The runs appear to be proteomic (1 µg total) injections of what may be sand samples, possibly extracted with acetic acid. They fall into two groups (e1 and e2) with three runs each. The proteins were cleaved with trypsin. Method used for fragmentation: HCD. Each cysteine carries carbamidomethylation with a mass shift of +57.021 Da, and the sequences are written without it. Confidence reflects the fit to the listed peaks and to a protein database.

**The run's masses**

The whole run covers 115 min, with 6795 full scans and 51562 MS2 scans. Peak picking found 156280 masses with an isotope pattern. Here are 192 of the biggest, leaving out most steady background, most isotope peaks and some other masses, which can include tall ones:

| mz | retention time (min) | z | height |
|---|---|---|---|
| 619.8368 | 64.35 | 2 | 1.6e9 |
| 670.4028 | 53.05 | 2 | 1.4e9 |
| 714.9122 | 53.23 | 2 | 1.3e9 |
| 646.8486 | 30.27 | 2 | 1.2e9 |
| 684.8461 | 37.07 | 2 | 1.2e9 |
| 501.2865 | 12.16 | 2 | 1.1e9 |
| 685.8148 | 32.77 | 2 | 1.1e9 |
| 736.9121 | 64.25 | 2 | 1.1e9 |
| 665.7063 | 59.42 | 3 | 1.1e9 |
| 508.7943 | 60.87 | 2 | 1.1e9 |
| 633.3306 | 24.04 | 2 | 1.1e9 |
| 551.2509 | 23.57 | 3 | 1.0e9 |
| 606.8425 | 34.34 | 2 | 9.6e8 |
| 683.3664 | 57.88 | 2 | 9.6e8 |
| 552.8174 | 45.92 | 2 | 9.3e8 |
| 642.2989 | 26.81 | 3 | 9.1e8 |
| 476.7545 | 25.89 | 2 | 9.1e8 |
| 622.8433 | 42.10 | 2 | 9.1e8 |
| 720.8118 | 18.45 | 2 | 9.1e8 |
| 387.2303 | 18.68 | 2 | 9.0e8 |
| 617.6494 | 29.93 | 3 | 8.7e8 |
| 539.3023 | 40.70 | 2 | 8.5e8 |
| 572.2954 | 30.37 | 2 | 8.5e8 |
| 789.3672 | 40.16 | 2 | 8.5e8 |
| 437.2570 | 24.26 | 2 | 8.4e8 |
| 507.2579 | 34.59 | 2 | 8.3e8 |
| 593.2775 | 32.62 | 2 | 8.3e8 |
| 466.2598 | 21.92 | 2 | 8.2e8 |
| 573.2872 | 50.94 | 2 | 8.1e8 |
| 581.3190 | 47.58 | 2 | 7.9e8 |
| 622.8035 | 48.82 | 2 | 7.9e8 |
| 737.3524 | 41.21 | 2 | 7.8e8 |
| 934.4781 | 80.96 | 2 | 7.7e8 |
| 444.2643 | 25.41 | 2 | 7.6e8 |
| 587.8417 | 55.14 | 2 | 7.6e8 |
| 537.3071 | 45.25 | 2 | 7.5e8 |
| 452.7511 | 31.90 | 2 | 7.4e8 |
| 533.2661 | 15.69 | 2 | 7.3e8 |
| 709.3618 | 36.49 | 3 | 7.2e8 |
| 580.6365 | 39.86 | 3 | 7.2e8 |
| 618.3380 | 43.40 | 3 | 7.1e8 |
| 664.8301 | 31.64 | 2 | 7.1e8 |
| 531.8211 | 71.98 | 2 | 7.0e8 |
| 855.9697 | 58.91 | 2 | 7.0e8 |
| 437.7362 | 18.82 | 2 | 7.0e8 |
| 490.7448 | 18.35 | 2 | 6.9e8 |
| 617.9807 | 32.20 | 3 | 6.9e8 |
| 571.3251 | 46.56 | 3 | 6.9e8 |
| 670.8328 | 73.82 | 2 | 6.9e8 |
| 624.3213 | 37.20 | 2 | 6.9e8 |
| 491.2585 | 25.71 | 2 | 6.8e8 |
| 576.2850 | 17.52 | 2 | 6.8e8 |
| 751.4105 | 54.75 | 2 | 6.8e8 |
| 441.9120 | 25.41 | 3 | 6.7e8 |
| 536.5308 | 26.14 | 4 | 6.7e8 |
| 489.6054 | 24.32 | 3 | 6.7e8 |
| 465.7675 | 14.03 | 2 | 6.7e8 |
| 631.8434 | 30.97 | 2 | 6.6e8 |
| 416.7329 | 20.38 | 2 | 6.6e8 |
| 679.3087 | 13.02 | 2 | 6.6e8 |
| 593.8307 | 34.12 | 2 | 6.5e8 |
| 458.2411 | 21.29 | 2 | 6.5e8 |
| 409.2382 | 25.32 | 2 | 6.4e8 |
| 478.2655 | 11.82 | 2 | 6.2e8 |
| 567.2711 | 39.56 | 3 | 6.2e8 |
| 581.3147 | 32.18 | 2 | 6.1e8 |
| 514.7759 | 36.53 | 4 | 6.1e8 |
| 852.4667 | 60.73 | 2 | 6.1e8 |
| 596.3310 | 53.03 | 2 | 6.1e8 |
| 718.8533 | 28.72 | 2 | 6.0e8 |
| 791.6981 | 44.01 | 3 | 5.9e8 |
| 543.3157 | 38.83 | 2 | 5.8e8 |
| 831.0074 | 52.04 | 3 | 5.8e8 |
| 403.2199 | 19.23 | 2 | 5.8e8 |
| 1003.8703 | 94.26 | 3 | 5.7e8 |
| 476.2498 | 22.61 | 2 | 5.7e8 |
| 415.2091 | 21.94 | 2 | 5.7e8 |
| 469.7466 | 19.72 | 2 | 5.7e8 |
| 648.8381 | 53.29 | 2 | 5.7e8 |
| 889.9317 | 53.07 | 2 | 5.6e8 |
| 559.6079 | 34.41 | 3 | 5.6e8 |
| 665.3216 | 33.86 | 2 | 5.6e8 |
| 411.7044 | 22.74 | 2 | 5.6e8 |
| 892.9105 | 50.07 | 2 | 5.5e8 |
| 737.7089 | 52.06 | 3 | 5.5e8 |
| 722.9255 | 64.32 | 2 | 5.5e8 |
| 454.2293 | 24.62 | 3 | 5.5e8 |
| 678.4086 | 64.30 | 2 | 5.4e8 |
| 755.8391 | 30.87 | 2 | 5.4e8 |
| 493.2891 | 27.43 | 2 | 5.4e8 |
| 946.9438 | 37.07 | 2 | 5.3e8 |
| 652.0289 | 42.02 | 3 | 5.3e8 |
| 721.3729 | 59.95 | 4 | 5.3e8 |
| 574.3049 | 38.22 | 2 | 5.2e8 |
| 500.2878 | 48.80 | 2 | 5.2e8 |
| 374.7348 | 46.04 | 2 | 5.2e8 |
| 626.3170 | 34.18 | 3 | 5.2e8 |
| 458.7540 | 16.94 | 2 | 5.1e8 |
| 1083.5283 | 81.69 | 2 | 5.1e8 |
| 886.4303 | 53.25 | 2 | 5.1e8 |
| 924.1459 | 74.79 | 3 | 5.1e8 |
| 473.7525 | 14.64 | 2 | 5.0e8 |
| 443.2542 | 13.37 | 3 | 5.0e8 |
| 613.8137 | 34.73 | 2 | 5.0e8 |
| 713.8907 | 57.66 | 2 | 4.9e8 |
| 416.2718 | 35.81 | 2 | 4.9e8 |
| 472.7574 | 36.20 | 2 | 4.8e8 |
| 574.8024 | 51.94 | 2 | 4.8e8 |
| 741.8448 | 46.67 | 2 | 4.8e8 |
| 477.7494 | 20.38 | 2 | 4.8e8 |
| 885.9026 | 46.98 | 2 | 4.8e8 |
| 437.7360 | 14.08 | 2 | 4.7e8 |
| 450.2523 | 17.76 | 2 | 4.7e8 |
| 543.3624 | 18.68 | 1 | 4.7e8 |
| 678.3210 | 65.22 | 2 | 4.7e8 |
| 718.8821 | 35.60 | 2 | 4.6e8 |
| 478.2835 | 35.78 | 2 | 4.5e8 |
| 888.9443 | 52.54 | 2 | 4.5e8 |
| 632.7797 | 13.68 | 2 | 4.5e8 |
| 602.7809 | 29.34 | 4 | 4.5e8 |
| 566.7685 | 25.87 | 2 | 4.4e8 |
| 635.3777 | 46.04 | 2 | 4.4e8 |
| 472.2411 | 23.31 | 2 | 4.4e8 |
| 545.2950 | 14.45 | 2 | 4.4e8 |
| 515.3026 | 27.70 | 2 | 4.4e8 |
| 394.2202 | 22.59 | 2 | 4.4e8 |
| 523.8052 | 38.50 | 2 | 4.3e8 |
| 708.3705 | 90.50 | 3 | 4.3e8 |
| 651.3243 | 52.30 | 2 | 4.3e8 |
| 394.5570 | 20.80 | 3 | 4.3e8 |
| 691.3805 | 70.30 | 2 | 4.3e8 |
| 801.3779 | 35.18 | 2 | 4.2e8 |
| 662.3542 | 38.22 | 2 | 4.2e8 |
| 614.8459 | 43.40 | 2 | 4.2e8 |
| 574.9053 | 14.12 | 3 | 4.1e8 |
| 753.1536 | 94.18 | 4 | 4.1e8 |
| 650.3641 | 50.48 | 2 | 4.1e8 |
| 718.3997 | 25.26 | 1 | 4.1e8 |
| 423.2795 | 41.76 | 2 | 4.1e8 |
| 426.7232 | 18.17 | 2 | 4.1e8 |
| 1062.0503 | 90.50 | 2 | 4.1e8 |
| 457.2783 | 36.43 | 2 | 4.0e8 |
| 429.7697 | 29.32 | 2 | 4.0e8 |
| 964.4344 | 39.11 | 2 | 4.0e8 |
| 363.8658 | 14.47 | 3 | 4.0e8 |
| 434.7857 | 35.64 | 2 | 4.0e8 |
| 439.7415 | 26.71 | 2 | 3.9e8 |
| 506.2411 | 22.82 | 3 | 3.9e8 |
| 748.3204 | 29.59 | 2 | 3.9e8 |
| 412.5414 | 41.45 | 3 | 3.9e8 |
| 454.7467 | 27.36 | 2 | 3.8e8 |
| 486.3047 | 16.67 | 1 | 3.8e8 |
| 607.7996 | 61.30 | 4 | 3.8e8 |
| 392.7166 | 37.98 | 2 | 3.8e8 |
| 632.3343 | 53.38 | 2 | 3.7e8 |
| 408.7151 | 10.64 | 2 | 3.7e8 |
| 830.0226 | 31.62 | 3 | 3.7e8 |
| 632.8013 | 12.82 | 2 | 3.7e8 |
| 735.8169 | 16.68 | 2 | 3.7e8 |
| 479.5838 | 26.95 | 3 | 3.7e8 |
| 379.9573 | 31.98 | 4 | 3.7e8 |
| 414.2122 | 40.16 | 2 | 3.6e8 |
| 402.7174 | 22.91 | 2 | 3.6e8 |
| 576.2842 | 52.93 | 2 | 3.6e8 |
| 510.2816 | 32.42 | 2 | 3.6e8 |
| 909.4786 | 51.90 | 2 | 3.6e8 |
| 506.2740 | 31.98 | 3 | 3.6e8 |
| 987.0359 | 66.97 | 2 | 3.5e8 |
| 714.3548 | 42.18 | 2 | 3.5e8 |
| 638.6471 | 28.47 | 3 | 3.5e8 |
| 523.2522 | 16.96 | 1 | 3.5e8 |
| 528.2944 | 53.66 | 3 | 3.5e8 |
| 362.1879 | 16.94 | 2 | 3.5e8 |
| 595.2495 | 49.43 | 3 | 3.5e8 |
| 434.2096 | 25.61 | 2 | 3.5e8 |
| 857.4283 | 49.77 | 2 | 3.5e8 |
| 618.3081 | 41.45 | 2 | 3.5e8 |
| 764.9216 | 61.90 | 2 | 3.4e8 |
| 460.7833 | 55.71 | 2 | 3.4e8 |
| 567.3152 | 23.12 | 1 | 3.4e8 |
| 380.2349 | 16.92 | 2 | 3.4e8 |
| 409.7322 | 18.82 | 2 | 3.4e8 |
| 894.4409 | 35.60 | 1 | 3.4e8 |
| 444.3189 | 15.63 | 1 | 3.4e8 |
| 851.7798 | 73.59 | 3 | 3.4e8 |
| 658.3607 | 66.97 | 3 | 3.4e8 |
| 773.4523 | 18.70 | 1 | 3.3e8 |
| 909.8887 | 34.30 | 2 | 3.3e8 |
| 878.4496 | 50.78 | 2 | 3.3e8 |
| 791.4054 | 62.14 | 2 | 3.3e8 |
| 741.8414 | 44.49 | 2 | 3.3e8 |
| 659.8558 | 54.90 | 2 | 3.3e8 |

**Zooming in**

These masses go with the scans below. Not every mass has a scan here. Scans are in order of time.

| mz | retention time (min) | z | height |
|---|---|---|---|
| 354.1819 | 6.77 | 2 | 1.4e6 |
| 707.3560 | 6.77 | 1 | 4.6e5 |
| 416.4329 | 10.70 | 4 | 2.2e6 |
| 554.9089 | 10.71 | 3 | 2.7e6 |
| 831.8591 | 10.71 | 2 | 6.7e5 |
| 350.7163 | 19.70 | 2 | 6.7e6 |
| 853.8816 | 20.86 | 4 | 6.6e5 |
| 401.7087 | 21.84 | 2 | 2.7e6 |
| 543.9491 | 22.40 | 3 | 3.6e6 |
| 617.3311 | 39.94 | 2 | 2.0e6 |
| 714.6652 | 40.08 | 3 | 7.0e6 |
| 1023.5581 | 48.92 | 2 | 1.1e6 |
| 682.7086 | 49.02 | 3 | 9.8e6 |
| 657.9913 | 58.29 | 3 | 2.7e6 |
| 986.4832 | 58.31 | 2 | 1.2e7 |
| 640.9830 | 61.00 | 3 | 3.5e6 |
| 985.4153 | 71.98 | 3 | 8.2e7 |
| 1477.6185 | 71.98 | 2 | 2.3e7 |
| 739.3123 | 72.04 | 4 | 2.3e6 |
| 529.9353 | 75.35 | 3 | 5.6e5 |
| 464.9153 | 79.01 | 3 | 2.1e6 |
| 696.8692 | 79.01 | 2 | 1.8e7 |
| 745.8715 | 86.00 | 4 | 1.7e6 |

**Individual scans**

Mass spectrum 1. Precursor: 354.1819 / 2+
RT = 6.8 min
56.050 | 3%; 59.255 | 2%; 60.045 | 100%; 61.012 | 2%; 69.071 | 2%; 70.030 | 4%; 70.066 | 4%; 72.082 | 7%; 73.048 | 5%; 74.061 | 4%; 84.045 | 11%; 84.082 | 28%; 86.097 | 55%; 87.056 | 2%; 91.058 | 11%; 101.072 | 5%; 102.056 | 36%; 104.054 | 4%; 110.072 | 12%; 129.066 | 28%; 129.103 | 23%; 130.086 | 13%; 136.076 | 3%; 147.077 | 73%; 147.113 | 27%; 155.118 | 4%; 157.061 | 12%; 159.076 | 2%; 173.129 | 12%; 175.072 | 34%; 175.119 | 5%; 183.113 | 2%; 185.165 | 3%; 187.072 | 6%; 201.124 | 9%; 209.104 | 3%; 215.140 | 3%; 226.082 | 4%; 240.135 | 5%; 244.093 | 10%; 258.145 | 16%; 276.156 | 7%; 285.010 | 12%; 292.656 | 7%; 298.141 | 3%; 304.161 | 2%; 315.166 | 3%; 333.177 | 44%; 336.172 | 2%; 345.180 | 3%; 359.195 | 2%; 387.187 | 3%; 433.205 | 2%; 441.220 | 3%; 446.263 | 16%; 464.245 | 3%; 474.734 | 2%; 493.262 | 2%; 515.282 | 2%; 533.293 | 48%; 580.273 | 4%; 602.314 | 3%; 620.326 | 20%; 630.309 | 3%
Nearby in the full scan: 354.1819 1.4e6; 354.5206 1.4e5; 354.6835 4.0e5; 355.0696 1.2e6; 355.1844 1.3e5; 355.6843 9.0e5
Ranked matches:
  SSSLGEK	0.99
Assigned peaks: a1 at 60.045, Imm-E-H2O at 84.045, Imm-K-NH3 at 84.082, Imm-L/I at 86.097, Imm-E at 102.056, y1-H2O at 129.103, y1-NH3 at 130.086, a2 at 147.077, y1 at 147.113, b2-H2O at 157.061, int(GE-CO) at 159.076, int(SL-CO) at 173.129, b2 at 175.072, int(SL-H2O) at 183.113, int(GE) at 187.072, int(SL) at 201.124, b3-H2O at 244.093, y2-H2O at 258.145, y2 at 276.156, y3-H2O at 315.166, y3 at 333.177, precursor-H2O^2 at 345.180, int(SLGE) at 387.187, y4 at 446.263, y5-H2O at 515.282, y5 at 533.293, y6-H2O at 602.314, y6 at 620.326

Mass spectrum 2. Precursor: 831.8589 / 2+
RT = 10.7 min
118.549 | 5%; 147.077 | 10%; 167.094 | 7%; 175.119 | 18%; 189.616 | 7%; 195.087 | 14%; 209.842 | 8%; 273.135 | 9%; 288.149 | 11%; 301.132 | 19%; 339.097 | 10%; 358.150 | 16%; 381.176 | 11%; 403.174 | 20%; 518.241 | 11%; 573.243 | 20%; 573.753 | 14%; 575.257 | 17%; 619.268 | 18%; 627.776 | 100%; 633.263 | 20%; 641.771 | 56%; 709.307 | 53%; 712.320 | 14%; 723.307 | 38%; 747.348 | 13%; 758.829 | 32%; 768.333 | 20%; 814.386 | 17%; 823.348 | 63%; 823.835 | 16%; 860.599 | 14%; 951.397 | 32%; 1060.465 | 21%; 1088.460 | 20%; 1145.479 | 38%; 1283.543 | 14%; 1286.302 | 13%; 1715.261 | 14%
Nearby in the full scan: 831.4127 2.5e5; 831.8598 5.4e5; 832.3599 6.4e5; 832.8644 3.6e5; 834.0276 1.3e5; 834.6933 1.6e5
Ranked matches:
  MRDQYEQHGHYAQ	0.99
Assigned peaks: y1 at 147.077, int(HG-CO) at 167.094, int(HG) at 195.087, int(HY-CO) at 273.135, b2 at 288.149, int(HY) at 301.132, int(GHY) at 358.150, y3 at 381.176, b3 at 403.174, y4 at 518.241, b9^2 at 573.243, y5 at 575.257, b10-NH3^2 at 633.263, b10^2 at 641.771, y6 at 712.320, b11^2 at 723.307, b12^2 at 758.829, b6 at 823.348, b7 at 951.397, a8 at 1060.465, b8 at 1088.460, b9 at 1145.479

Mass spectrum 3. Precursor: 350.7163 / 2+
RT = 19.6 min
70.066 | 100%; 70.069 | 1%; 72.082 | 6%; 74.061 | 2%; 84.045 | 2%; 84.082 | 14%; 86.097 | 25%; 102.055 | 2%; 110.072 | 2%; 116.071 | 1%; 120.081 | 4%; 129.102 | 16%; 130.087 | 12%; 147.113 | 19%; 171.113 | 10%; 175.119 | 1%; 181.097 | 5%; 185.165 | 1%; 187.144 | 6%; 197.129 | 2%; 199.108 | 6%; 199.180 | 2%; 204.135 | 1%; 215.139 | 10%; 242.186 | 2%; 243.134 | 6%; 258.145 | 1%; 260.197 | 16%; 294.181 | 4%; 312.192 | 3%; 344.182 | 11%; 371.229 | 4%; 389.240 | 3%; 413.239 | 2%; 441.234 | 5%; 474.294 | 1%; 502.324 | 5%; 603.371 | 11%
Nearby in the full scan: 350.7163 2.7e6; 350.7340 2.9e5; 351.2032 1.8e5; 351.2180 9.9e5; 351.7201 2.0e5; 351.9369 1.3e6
Ranked matches: unknown

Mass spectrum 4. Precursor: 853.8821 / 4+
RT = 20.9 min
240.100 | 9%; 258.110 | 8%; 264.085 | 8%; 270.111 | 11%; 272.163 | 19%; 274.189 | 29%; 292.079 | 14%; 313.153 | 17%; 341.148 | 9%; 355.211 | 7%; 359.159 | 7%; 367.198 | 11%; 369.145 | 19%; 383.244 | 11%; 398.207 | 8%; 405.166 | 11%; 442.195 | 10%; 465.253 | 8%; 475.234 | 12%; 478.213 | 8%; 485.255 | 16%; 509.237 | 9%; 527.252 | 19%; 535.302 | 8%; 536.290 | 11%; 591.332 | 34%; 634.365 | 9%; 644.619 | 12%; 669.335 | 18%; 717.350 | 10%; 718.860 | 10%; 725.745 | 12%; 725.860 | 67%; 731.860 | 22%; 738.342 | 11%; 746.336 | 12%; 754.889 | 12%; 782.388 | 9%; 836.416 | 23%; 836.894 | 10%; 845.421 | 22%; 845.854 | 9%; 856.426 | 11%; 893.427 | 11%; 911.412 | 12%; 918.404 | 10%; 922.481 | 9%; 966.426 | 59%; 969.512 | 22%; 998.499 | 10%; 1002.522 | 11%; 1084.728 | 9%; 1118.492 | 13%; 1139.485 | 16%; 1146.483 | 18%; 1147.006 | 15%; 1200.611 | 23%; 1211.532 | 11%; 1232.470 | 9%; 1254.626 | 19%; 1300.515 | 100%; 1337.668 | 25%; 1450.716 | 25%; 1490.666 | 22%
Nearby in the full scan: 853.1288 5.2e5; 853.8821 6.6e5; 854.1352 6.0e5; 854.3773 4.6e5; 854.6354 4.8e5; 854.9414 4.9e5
Ranked matches:
  ETGAPAPTPAVEGSSEPSQEPEHESEPNSEHAK	0.90
Assigned peaks: b3-H2O at 270.111, b4-H2O at 341.148, y3 at 355.211, b4 at 359.159, b6-H2O at 509.237, b6 at 527.252, y17^3 at 644.619, y7 at 782.388, b10 at 893.427, y8 at 911.412, y17^2 at 966.426, y21^2 at 1146.483, y13 at 1490.666

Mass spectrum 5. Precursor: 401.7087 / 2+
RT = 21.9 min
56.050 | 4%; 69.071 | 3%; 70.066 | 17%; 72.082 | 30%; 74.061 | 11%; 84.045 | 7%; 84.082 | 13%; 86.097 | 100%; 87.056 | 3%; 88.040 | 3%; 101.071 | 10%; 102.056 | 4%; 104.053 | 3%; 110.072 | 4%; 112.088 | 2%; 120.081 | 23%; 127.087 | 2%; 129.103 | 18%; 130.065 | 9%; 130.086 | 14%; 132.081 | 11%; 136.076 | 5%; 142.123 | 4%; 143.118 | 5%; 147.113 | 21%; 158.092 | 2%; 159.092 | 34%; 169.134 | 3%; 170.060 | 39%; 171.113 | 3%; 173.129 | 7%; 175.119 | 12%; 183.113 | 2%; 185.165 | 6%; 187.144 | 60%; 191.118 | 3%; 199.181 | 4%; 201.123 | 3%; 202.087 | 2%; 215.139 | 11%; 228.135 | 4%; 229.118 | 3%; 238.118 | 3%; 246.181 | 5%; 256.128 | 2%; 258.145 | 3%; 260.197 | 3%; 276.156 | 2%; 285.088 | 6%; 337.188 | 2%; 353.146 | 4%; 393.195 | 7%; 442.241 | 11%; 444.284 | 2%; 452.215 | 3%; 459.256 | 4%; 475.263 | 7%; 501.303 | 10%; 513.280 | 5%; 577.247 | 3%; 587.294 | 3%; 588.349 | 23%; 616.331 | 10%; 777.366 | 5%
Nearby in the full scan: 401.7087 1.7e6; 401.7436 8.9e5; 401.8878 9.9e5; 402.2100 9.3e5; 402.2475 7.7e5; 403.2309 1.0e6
Ranked matches:
  WDGPTVK	0.99
Assigned peaks: Imm-P at 70.066, Imm-V at 72.082, Imm-T at 74.061, Imm-K-NH3 at 84.082, Imm-D at 88.040, y1-H2O at 129.103, y1-NH3 at 130.086, y1 at 147.113, Imm-W at 159.092, int(GPT-H2O) at 238.118, y2 at 246.181, int(GPT) at 256.128, precursor-NH3^2 at 393.195, y4 at 444.284, y5 at 501.303, y6 at 616.331

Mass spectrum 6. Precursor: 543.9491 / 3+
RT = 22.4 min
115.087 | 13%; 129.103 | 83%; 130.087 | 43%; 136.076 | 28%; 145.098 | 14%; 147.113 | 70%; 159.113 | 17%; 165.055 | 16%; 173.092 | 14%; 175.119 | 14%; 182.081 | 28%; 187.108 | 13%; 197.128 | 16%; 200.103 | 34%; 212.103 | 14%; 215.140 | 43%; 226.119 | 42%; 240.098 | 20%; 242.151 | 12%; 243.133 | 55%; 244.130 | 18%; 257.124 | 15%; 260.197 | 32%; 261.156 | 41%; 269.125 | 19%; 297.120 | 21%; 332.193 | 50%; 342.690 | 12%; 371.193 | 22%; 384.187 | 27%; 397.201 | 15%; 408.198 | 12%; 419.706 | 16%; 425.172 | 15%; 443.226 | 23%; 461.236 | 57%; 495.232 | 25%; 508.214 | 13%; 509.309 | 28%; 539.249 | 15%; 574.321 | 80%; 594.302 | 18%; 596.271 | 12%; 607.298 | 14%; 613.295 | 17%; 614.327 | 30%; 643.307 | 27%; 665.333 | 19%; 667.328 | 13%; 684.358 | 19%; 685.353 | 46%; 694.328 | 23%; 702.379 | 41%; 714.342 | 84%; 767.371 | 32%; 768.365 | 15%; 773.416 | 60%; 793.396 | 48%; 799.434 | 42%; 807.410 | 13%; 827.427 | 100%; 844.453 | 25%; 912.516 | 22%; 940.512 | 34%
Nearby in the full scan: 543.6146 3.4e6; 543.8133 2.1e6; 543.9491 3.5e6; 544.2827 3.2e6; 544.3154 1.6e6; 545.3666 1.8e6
Ranked matches:
  LEQQGGATAAQLEANK via the M+1 peak	0.99
Assigned peaks: y1-H2O at 129.103, y1-NH3 at 130.087, int(AT-CO) at 145.098, y1 at 147.113, int(AT) at 173.092, int(AQ) at 200.103, a2 at 215.140, int(QL) at 242.151, b2 at 243.133, y2-NH3 at 244.130, int(QQ) at 257.124, y2 at 261.156, y3 at 332.193, y6-H2O^2 at 342.690, b3 at 371.193, y4-H2O at 443.226, y4 at 461.236, b5-NH3 at 539.249, y5 at 574.321, b6-NH3 at 596.271, b6 at 613.295, y6-NH3 at 685.353, y6 at 702.379, b8-H2O at 767.371, y7 at 773.416, y8-NH3 at 827.427, y8 at 844.453

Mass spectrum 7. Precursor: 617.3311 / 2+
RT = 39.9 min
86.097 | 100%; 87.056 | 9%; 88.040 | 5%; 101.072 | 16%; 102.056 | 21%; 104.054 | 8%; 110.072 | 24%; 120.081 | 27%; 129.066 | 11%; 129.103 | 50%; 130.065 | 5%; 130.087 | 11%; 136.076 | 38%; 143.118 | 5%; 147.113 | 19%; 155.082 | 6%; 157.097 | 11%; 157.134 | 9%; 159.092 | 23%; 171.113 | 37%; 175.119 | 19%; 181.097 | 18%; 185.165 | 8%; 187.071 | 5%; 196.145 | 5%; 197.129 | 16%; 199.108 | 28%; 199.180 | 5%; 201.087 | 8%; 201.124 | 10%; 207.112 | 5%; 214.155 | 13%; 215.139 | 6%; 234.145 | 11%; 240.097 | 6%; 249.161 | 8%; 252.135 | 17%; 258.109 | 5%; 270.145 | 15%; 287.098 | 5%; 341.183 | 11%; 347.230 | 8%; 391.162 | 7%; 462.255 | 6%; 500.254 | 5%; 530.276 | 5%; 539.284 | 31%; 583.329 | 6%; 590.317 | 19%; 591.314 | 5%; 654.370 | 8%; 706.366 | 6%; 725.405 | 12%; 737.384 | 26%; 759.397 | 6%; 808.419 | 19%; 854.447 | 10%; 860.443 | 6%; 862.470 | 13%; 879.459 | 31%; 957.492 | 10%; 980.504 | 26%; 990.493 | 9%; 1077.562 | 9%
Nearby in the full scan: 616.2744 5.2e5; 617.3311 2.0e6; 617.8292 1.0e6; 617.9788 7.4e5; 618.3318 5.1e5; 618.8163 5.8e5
Ranked matches:
  GVPTAAFGADLSK	0.99
Assigned peaks: Imm-L/I at 86.097, Imm-D at 88.040, int(GA-CO) at 101.072, Imm-F at 120.081, int(GA) at 129.066, a2 at 129.103, y1-NH3 at 130.087, y1 at 147.113, b2 at 157.097, int(PT-CO) at 171.113, int(PT-H2O) at 181.097, int(AD) at 187.071, int(VP) at 197.129, int(PT) at 199.108, int(LS) at 201.124, y2 at 234.145, int(PTA-H2O) at 252.135, int(PTA) at 270.145, int(PTAA) at 341.183, y3 at 347.230, int(FGAD) at 391.162, y4 at 462.255, y11-H2O^2 at 530.276, y11^2 at 539.284, y6 at 590.317, y7 at 737.384, y8 at 808.419, y9 at 879.459, y10 at 980.504, y11 at 1077.562

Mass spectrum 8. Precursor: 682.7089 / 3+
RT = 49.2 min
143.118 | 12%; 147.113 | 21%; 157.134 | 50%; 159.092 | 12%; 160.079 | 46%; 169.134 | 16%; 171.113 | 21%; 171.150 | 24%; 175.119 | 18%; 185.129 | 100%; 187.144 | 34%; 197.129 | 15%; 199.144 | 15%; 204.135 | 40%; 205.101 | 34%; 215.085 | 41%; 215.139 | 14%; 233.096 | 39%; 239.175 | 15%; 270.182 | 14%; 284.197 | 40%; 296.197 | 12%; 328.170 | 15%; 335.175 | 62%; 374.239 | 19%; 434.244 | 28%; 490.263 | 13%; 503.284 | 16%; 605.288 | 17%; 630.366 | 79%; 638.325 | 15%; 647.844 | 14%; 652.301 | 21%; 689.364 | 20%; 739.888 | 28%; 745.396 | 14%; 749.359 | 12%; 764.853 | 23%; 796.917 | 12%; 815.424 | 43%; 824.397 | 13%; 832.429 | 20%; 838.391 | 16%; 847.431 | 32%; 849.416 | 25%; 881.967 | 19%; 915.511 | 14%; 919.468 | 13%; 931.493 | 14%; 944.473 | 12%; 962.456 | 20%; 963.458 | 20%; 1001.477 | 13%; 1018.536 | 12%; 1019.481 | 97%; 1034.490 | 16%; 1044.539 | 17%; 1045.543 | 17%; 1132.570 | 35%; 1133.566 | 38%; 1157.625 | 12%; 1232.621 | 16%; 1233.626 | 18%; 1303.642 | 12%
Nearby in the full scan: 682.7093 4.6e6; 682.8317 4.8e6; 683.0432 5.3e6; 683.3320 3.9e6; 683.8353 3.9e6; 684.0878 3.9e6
Ranked matches:
  IAVVANPSHLEAVDPVVMGK	0.99
Assigned peaks: y1 at 147.113, a2 at 157.134, b2 at 185.129, y2 at 204.135, int(AVV) at 270.182, b3 at 284.197, int(PVV) at 296.197, y3 at 335.175, y4 at 434.244, y6 at 630.366, y12^2 at 647.844, y14^2 at 739.888, y7 at 745.396, y15^2 at 796.917, y16^2 at 832.429, y17^2 at 881.967, y18^2 at 931.493, y10 at 1044.539, y10 M+1 at 1045.543, y11 at 1157.625

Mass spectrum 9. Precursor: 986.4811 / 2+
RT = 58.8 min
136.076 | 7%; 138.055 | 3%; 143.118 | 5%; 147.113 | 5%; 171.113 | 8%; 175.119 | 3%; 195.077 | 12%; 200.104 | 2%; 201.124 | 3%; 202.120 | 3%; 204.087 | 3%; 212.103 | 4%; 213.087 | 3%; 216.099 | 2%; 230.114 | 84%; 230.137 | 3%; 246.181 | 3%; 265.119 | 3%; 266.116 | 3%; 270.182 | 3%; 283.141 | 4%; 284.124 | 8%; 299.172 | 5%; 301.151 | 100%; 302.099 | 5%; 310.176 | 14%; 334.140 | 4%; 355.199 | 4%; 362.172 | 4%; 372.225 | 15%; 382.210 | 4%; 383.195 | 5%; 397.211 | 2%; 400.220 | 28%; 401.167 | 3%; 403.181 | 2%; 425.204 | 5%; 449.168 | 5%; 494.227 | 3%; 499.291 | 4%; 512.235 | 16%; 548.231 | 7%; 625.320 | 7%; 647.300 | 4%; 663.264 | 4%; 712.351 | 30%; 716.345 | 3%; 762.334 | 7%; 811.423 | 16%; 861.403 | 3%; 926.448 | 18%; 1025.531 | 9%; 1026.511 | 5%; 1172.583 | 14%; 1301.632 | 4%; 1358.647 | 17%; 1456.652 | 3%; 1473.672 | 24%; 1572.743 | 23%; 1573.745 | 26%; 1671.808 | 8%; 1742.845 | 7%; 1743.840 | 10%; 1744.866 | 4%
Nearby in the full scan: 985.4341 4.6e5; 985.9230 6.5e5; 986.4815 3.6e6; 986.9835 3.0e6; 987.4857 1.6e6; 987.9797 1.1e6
Ranked matches:
  TQAVVDGEFVDVSLSDYK	0.99
Assigned peaks: Imm-Y at 136.076, int(AV-CO) at 143.118, y1 at 147.113, int(AV) at 171.113, int(QA) at 200.104, int(SL) at 201.124, a2 at 202.120, b2-H2O at 212.103, b2-NH3 at 213.087, b2 at 230.114, int(AVV) at 270.182, b3-H2O at 283.141, b3-NH3 at 284.124, int(QAV) at 299.172, b3 at 301.151, int(DGE) at 302.099, y2 at 310.176, int(GEF) at 334.140, int(FVD) at 362.172, a4 at 372.225, b4-H2O at 382.210, b4-NH3 at 383.195, b4 at 400.220, int(VDGE) at 401.167, int(SLSD) at 403.181, y3 at 425.204, int(DGEF) at 449.168, y4-H2O at 494.227, b5 at 499.291, y4 at 512.235, y5 at 625.320, y6 at 712.351, y7 at 811.423, y8 at 926.448, y10 at 1172.583, y11 at 1301.632, y12 at 1358.647, y13-NH3 at 1456.652, y13 at 1473.672, y14 at 1572.743, y14 M+1 at 1573.745, y15 at 1671.808, y16 at 1742.845, y16 M+1 at 1743.840

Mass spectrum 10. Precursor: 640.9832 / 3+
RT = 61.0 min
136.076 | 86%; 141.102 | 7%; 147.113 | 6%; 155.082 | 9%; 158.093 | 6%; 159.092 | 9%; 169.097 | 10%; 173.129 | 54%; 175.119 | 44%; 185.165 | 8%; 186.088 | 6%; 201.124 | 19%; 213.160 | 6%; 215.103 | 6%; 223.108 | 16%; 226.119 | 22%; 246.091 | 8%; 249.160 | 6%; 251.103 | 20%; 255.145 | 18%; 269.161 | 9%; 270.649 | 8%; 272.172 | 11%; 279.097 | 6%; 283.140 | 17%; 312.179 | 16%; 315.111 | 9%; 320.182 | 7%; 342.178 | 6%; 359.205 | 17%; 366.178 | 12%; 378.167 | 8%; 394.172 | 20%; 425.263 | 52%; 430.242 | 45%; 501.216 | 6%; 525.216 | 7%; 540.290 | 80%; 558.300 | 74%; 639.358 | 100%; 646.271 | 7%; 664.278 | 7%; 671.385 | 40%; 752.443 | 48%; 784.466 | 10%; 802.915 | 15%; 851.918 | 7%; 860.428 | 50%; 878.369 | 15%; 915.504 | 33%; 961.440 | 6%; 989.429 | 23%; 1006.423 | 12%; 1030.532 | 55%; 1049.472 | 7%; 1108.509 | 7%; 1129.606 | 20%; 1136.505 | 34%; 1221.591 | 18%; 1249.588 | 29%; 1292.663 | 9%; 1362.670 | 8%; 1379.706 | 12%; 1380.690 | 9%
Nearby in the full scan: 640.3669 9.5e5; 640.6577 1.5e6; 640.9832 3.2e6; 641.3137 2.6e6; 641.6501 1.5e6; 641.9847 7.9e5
Ranked matches:
  AGPANMSYVDYLVDIHR	0.99
Assigned peaks: Imm-Y at 136.076, int(PA-CO) at 141.102, int(GP) at 155.082, y1-NH3 at 158.093, int(PA) at 169.097, y1 at 175.119, int(LV-CO) at 185.165, int(AN) at 186.088, int(LV) at 213.160, int(VD) at 215.103, int(SY-CO) at 223.108, b3 at 226.119, int(NM) at 246.091, int(SY) at 251.103, y4^2 at 270.649, int(DY) at 279.097, int(PAN) at 283.140, y2 at 312.179, y5^2 at 320.182, int(DIH) at 366.178, int(YVD) at 378.167, b5-NH3 at 394.172, y3 at 425.263, int(PANMS) at 501.216, b6-NH3 at 525.216, y4 at 540.290, y5 at 639.358, int(PANMSY) at 664.278, y6 at 752.443, y7 at 915.504, b10 at 1006.423, y8 at 1030.532, y9 at 1129.606, y10 at 1292.663, y11-NH3 at 1362.670, y11 at 1379.706

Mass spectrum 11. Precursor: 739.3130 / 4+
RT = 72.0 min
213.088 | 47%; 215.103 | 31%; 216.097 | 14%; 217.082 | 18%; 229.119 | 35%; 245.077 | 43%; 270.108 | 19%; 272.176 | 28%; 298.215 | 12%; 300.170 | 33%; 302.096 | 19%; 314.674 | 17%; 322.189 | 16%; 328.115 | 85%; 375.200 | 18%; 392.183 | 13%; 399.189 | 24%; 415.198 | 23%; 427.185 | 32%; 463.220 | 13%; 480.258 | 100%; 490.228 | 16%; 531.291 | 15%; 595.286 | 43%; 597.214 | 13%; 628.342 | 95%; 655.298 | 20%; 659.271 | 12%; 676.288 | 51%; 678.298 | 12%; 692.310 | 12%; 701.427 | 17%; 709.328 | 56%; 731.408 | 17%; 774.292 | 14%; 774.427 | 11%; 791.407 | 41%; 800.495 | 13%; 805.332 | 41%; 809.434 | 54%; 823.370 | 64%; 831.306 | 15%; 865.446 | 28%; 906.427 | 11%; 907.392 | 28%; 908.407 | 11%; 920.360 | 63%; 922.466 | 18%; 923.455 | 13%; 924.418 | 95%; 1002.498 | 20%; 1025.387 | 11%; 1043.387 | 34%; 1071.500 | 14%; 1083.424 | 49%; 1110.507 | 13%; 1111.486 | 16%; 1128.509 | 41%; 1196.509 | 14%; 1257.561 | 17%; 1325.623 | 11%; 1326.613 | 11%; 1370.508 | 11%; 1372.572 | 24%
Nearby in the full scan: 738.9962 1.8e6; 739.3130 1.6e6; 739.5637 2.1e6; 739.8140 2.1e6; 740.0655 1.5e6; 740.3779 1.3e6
Ranked matches:
  LWDEDDGPDPDDVLDEGFTNNDGTFR	0.99
Assigned peaks: int(DGP) at 270.108, a2 at 272.176, b2 at 300.170, int(DEG) at 302.096, y2 at 322.189, int(DPD) at 328.115, b3 at 415.198, int(PDDV) at 427.185, y4 at 480.258, y5 at 595.286, int(PDDVLD) at 655.298, b5 at 659.271, y6-NH3 at 692.310, y6 at 709.328, b6 at 774.292, y7 at 823.370, b7 at 831.306, y8-NH3 at 907.392, y8 at 924.418, b9-H2O at 1025.387, b9 at 1043.387, y9 at 1071.500, y10-H2O at 1110.507, y10-NH3 at 1111.486, y10 at 1128.509, y11 at 1257.561, b12 at 1370.508, y12 at 1372.572

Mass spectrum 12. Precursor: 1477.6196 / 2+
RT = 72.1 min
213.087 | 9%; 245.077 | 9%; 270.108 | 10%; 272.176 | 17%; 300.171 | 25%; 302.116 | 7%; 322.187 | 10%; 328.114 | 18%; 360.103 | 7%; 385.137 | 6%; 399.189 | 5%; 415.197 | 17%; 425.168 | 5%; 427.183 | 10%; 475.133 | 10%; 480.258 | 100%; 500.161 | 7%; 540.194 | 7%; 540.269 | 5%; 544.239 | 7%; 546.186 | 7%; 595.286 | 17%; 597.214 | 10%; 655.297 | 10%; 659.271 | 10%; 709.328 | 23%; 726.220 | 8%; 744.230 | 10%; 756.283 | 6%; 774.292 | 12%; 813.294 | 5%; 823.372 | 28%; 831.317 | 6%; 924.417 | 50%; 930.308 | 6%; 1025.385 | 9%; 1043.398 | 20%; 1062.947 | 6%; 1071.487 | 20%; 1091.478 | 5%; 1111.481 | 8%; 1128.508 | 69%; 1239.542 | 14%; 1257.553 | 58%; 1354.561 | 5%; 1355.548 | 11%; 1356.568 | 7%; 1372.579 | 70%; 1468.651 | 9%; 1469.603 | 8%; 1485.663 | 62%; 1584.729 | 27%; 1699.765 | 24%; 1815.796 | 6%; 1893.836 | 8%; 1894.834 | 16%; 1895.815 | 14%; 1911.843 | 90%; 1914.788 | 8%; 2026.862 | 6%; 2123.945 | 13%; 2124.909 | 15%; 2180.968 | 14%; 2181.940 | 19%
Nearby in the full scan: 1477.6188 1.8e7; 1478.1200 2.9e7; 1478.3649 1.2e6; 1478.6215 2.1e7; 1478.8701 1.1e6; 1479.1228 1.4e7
The same neutral mass as scan 11, in a different charge state and at about the same time. The peaks in common include scan 11's y5, y6, y7, y8, y9, y10, y11 and y12.
Ranked matches:
  LWDEDDGPDPDDVLDEGFTNNDGTFR	0.99
Assigned peaks: int(PD) at 213.087, int(DE) at 245.077, int(DGP) at 270.108, a2 at 272.176, b2 at 300.171, int(WD) at 302.116, y2 at 322.187, int(DPD) at 328.114, int(DED) at 360.103, int(DDGP) at 385.137, b3 at 415.197, int(PDPD) at 425.168, int(PDDV) at 427.183, int(DEDD) at 475.133, y4 at 480.258, int(PDPDD) at 540.194, int(PDDVL) at 540.269, b4 at 544.239, int(WDED) at 546.186, y5 at 595.286, int(PDDVLD) at 655.297, b5 at 659.271, y6 at 709.328, b6-H2O at 756.283, b6 at 774.292, y7 at 823.372, b7 at 831.317, y8 at 924.417, b9-H2O at 1025.385, b9 at 1043.398, y9 at 1071.487, y10-NH3 at 1111.481, y10 at 1128.508, y11-H2O at 1239.542, y11 at 1257.553, y12-H2O at 1354.561, y12-NH3 at 1355.548, y12 at 1372.579, y13-NH3 at 1468.651, y13 at 1485.663, y14 at 1584.729, y15 at 1699.765, y17-H2O at 1893.836, y17-H2O M+1 at 1894.834, y17 at 1911.843, y18 at 2026.862

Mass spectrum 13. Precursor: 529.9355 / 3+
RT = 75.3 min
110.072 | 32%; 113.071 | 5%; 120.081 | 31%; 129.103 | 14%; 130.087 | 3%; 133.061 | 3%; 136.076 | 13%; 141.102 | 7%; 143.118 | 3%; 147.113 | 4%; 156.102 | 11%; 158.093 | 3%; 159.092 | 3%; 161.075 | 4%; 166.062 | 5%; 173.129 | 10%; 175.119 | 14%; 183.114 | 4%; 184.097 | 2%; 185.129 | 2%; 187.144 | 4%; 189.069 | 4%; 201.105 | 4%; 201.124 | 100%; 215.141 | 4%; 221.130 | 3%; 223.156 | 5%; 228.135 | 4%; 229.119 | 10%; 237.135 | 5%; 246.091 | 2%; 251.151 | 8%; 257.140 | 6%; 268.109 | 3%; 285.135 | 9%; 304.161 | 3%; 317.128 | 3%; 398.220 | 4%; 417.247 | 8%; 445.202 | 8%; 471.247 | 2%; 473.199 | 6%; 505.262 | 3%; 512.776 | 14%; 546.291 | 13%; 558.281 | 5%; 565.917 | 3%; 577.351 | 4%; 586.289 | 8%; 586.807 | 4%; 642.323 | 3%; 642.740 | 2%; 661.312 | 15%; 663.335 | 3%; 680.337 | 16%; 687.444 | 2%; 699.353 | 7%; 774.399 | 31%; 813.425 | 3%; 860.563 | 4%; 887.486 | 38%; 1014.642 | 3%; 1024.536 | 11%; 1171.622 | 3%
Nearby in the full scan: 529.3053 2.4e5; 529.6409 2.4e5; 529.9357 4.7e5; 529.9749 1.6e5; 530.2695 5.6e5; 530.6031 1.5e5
Ranked matches:
  DIGMFHLIDEIER	0.99
Assigned peaks: Imm-H at 110.072, Imm-F at 120.081, y1-NH3 at 158.093, int(GM-CO) at 161.075, y1 at 175.119, int(GM) at 189.069, a2 at 201.124, int(HL-CO) at 223.156, b2 at 229.119, int(HL) at 251.151, int(FH-CO) at 257.140, int(FH) at 285.135, y2 at 304.161, int(FHL) at 398.220, y3 at 417.247, int(LIDE) at 471.247, int(GMFH) at 473.199, y8^2 at 512.776, y4 at 546.291, y5 at 661.312, y11^2 at 680.337, y6 at 774.399, y7 at 887.486, y8 at 1024.536, y9 at 1171.622

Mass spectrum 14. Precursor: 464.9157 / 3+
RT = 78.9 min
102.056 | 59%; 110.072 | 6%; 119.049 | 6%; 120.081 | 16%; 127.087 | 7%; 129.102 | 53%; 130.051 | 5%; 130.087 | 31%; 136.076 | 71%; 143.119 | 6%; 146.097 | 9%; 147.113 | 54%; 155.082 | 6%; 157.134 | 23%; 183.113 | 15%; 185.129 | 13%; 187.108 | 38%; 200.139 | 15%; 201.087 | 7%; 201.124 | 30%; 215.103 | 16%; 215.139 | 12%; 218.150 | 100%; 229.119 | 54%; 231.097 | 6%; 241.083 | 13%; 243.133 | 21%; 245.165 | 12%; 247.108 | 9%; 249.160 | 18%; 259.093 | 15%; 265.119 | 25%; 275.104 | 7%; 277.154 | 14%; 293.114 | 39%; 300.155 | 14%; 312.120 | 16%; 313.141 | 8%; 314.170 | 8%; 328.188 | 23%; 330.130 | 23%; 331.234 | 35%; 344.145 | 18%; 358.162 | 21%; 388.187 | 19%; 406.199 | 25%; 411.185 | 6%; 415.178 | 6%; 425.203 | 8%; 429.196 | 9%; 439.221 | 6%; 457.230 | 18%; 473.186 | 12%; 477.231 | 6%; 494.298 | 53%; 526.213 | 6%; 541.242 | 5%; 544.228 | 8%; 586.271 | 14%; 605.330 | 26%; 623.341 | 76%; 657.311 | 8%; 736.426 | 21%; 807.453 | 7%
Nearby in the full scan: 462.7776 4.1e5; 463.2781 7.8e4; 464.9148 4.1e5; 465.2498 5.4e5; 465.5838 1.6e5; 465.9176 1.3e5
Ranked matches:
  LDVEEALEYLAK	0.99
Assigned peaks: Imm-E at 102.056, y1-H2O at 129.102, y1-NH3 at 130.087, Imm-Y at 136.076, y1 at 147.113, int(AL-CO) at 157.134, int(AL) at 185.129, int(DV-CO) at 187.108, y2-H2O at 200.139, int(EA) at 201.087, a2 at 201.124, int(DV) at 215.103, int(LE-CO) at 215.139, y2 at 218.150, b2 at 229.119, int(EE-CO) at 231.097, int(EE-H2O) at 241.083, int(LE) at 243.133, int(YL-CO) at 249.160, int(EE) at 259.093, int(EY-CO) at 265.119, int(EY-H2O) at 275.104, int(YL) at 277.154, int(EY) at 293.114, int(EEA-H2O) at 312.120, int(EAL) at 314.170, b3 at 328.188, int(EEA) at 330.130, y3 at 331.234, int(DVE) at 344.145, int(VEE) at 358.162, int(LEY-H2O) at 388.187, int(LEY) at 406.199, int(VEEA) at 429.196, b4-H2O at 439.221, b4 at 457.230, int(DVEE) at 473.186, y4 at 494.298, b5 at 586.271, y5-H2O at 605.330, y5 at 623.341, b6 at 657.311, y6 at 736.426

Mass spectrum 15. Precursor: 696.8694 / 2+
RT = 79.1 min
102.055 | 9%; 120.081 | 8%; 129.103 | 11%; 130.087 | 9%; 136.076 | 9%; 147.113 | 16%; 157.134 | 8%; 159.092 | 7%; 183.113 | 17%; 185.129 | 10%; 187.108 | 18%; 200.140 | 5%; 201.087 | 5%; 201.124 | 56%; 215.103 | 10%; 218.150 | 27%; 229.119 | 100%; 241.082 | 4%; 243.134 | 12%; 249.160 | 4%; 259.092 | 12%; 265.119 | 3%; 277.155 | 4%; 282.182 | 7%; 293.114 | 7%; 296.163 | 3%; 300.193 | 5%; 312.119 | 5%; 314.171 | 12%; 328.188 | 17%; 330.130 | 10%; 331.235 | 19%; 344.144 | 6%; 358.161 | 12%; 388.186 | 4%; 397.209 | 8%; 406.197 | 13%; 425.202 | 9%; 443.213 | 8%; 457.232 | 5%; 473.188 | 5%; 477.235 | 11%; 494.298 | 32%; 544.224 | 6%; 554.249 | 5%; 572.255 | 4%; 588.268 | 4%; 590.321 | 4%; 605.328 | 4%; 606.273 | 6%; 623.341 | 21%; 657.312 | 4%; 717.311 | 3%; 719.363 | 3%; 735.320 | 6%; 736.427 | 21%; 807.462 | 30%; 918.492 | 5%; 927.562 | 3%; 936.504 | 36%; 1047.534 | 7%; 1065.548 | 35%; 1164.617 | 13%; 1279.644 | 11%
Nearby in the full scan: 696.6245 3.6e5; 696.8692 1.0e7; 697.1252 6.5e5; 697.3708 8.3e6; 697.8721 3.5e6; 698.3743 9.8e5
The same neutral mass as scan 14, in a different charge state and at about the same time. Shared peaks include that scan's b4, b6, y1, y2, y3, y4, y5 and y6.
Ranked matches:
  LDVEEALEYLAK	0.99
Assigned peaks: Imm-E at 102.055, y1-H2O at 129.103, y1-NH3 at 130.087, Imm-Y at 136.076, y1 at 147.113, int(AL-CO) at 157.134, int(AL) at 185.129, int(DV-CO) at 187.108, y2-H2O at 200.140, int(EA) at 201.087, a2 at 201.124, int(DV) at 215.103, y2 at 218.150, b2 at 229.119, int(EE-H2O) at 241.082, int(LE) at 243.134, int(YL-CO) at 249.160, int(EE) at 259.092, int(EY-CO) at 265.119, int(YL) at 277.155, int(EY) at 293.114, int(EAL-H2O) at 296.163, a3 at 300.193, int(EEA-H2O) at 312.119, int(EAL) at 314.171, b3 at 328.188, int(EEA) at 330.130, y3 at 331.235, int(DVE) at 344.144, int(VEE) at 358.161, int(LEY-H2O) at 388.186, int(LEY) at 406.197, int(EEAL) at 443.213, b4 at 457.232, int(DVEE) at 473.188, int(ALEY) at 477.235, y4 at 494.298, y5-H2O at 605.328, y5 at 623.341, b6 at 657.312, y6 at 736.427, y7 at 807.462, y8-H2O at 918.492, y8 at 936.504, y9-H2O at 1047.534, y9 at 1065.548, y10 at 1164.617, y11 at 1279.644

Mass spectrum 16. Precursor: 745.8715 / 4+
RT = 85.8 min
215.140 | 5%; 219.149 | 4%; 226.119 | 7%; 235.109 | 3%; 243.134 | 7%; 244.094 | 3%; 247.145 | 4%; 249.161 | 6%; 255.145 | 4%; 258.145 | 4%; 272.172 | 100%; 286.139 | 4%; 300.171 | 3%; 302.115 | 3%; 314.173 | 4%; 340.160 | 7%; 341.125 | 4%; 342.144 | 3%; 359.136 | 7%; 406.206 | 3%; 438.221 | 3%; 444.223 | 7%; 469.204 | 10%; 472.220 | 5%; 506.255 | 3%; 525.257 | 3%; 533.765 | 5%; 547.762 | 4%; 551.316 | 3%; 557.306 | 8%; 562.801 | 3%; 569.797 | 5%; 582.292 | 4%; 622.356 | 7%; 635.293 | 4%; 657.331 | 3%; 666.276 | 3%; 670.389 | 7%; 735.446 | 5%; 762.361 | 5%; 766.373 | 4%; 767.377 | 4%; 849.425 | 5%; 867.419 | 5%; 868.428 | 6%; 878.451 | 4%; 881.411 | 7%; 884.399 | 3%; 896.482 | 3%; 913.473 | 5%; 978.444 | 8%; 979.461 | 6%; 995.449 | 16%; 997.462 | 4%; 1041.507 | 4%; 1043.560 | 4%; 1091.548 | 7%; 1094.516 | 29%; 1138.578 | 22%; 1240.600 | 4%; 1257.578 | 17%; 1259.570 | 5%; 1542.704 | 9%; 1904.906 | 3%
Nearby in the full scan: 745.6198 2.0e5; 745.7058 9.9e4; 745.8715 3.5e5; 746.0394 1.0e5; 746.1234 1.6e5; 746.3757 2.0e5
Ranked matches:
  DTLADHLDNVYLGDWLPQNELLGDPR via the M+1 peak	0.90
Assigned peaks: int(TL) at 215.140, int(PQ) at 226.119, int(EL) at 243.134, int(NE) at 244.094, y2-NH3 at 255.145, y2 at 272.172, int(LGD) at 286.139, int(WL) at 300.171, int(DW) at 302.115, int(PQN) at 340.160, int(GDW) at 359.136, y4 at 444.223, int(PQNE) at 469.204, int(LGDW) at 472.220, b10^2 at 547.762, y5 at 557.306, y10^2 at 569.797, int(PQNEL) at 582.292, y6 at 670.389, b7 at 766.373, b7 M+1 at 767.377, b8 at 881.411, y8 at 913.473, b9 at 995.449, y18-NH3^2 at 1041.507, b10 at 1094.516, y10 at 1138.578, b11 at 1257.578, b14 at 1542.704

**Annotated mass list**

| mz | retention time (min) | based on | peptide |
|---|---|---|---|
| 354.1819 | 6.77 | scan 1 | SSSLGEK |
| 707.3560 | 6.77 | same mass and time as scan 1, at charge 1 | SSSLGEK |
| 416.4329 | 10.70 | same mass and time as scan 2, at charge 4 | MRDQYEQHGHYAQ |
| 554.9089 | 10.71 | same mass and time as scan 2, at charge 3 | MRDQYEQHGHYAQ |
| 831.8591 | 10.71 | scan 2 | MRDQYEQHGHYAQ |
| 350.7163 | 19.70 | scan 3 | unknown |
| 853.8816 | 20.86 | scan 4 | ETGAPAPTPAVEGSSEPSQEPEHESEPNSEHAK |
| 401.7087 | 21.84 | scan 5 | WDGPTVK |
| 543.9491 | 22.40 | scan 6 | LEQQGGATAAQLEANK via the M+1 peak |
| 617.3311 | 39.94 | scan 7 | GVPTAAFGADLSK |
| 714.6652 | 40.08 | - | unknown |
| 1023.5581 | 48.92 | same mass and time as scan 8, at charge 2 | IAVVANPSHLEAVDPVVMGK |
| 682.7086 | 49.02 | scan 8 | IAVVANPSHLEAVDPVVMGK |
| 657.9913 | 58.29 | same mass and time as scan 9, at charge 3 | TQAVVDGEFVDVSLSDYK |
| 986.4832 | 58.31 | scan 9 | TQAVVDGEFVDVSLSDYK |
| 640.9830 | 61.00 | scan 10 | AGPANMSYVDYLVDIHR |
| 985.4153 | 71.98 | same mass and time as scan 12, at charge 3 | LWDEDDGPDPDDVLDEGFTNNDGTFR |
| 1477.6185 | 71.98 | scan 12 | LWDEDDGPDPDDVLDEGFTNNDGTFR |
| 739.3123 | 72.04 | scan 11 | LWDEDDGPDPDDVLDEGFTNNDGTFR |
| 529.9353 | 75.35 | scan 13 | DIGMFHLIDEIER |
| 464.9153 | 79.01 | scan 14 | LDVEEALEYLAK |
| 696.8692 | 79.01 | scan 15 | LDVEEALEYLAK |
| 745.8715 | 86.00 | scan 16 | DTLADHLDNVYLGDWLPQNELLGDPR via the M+1 peak |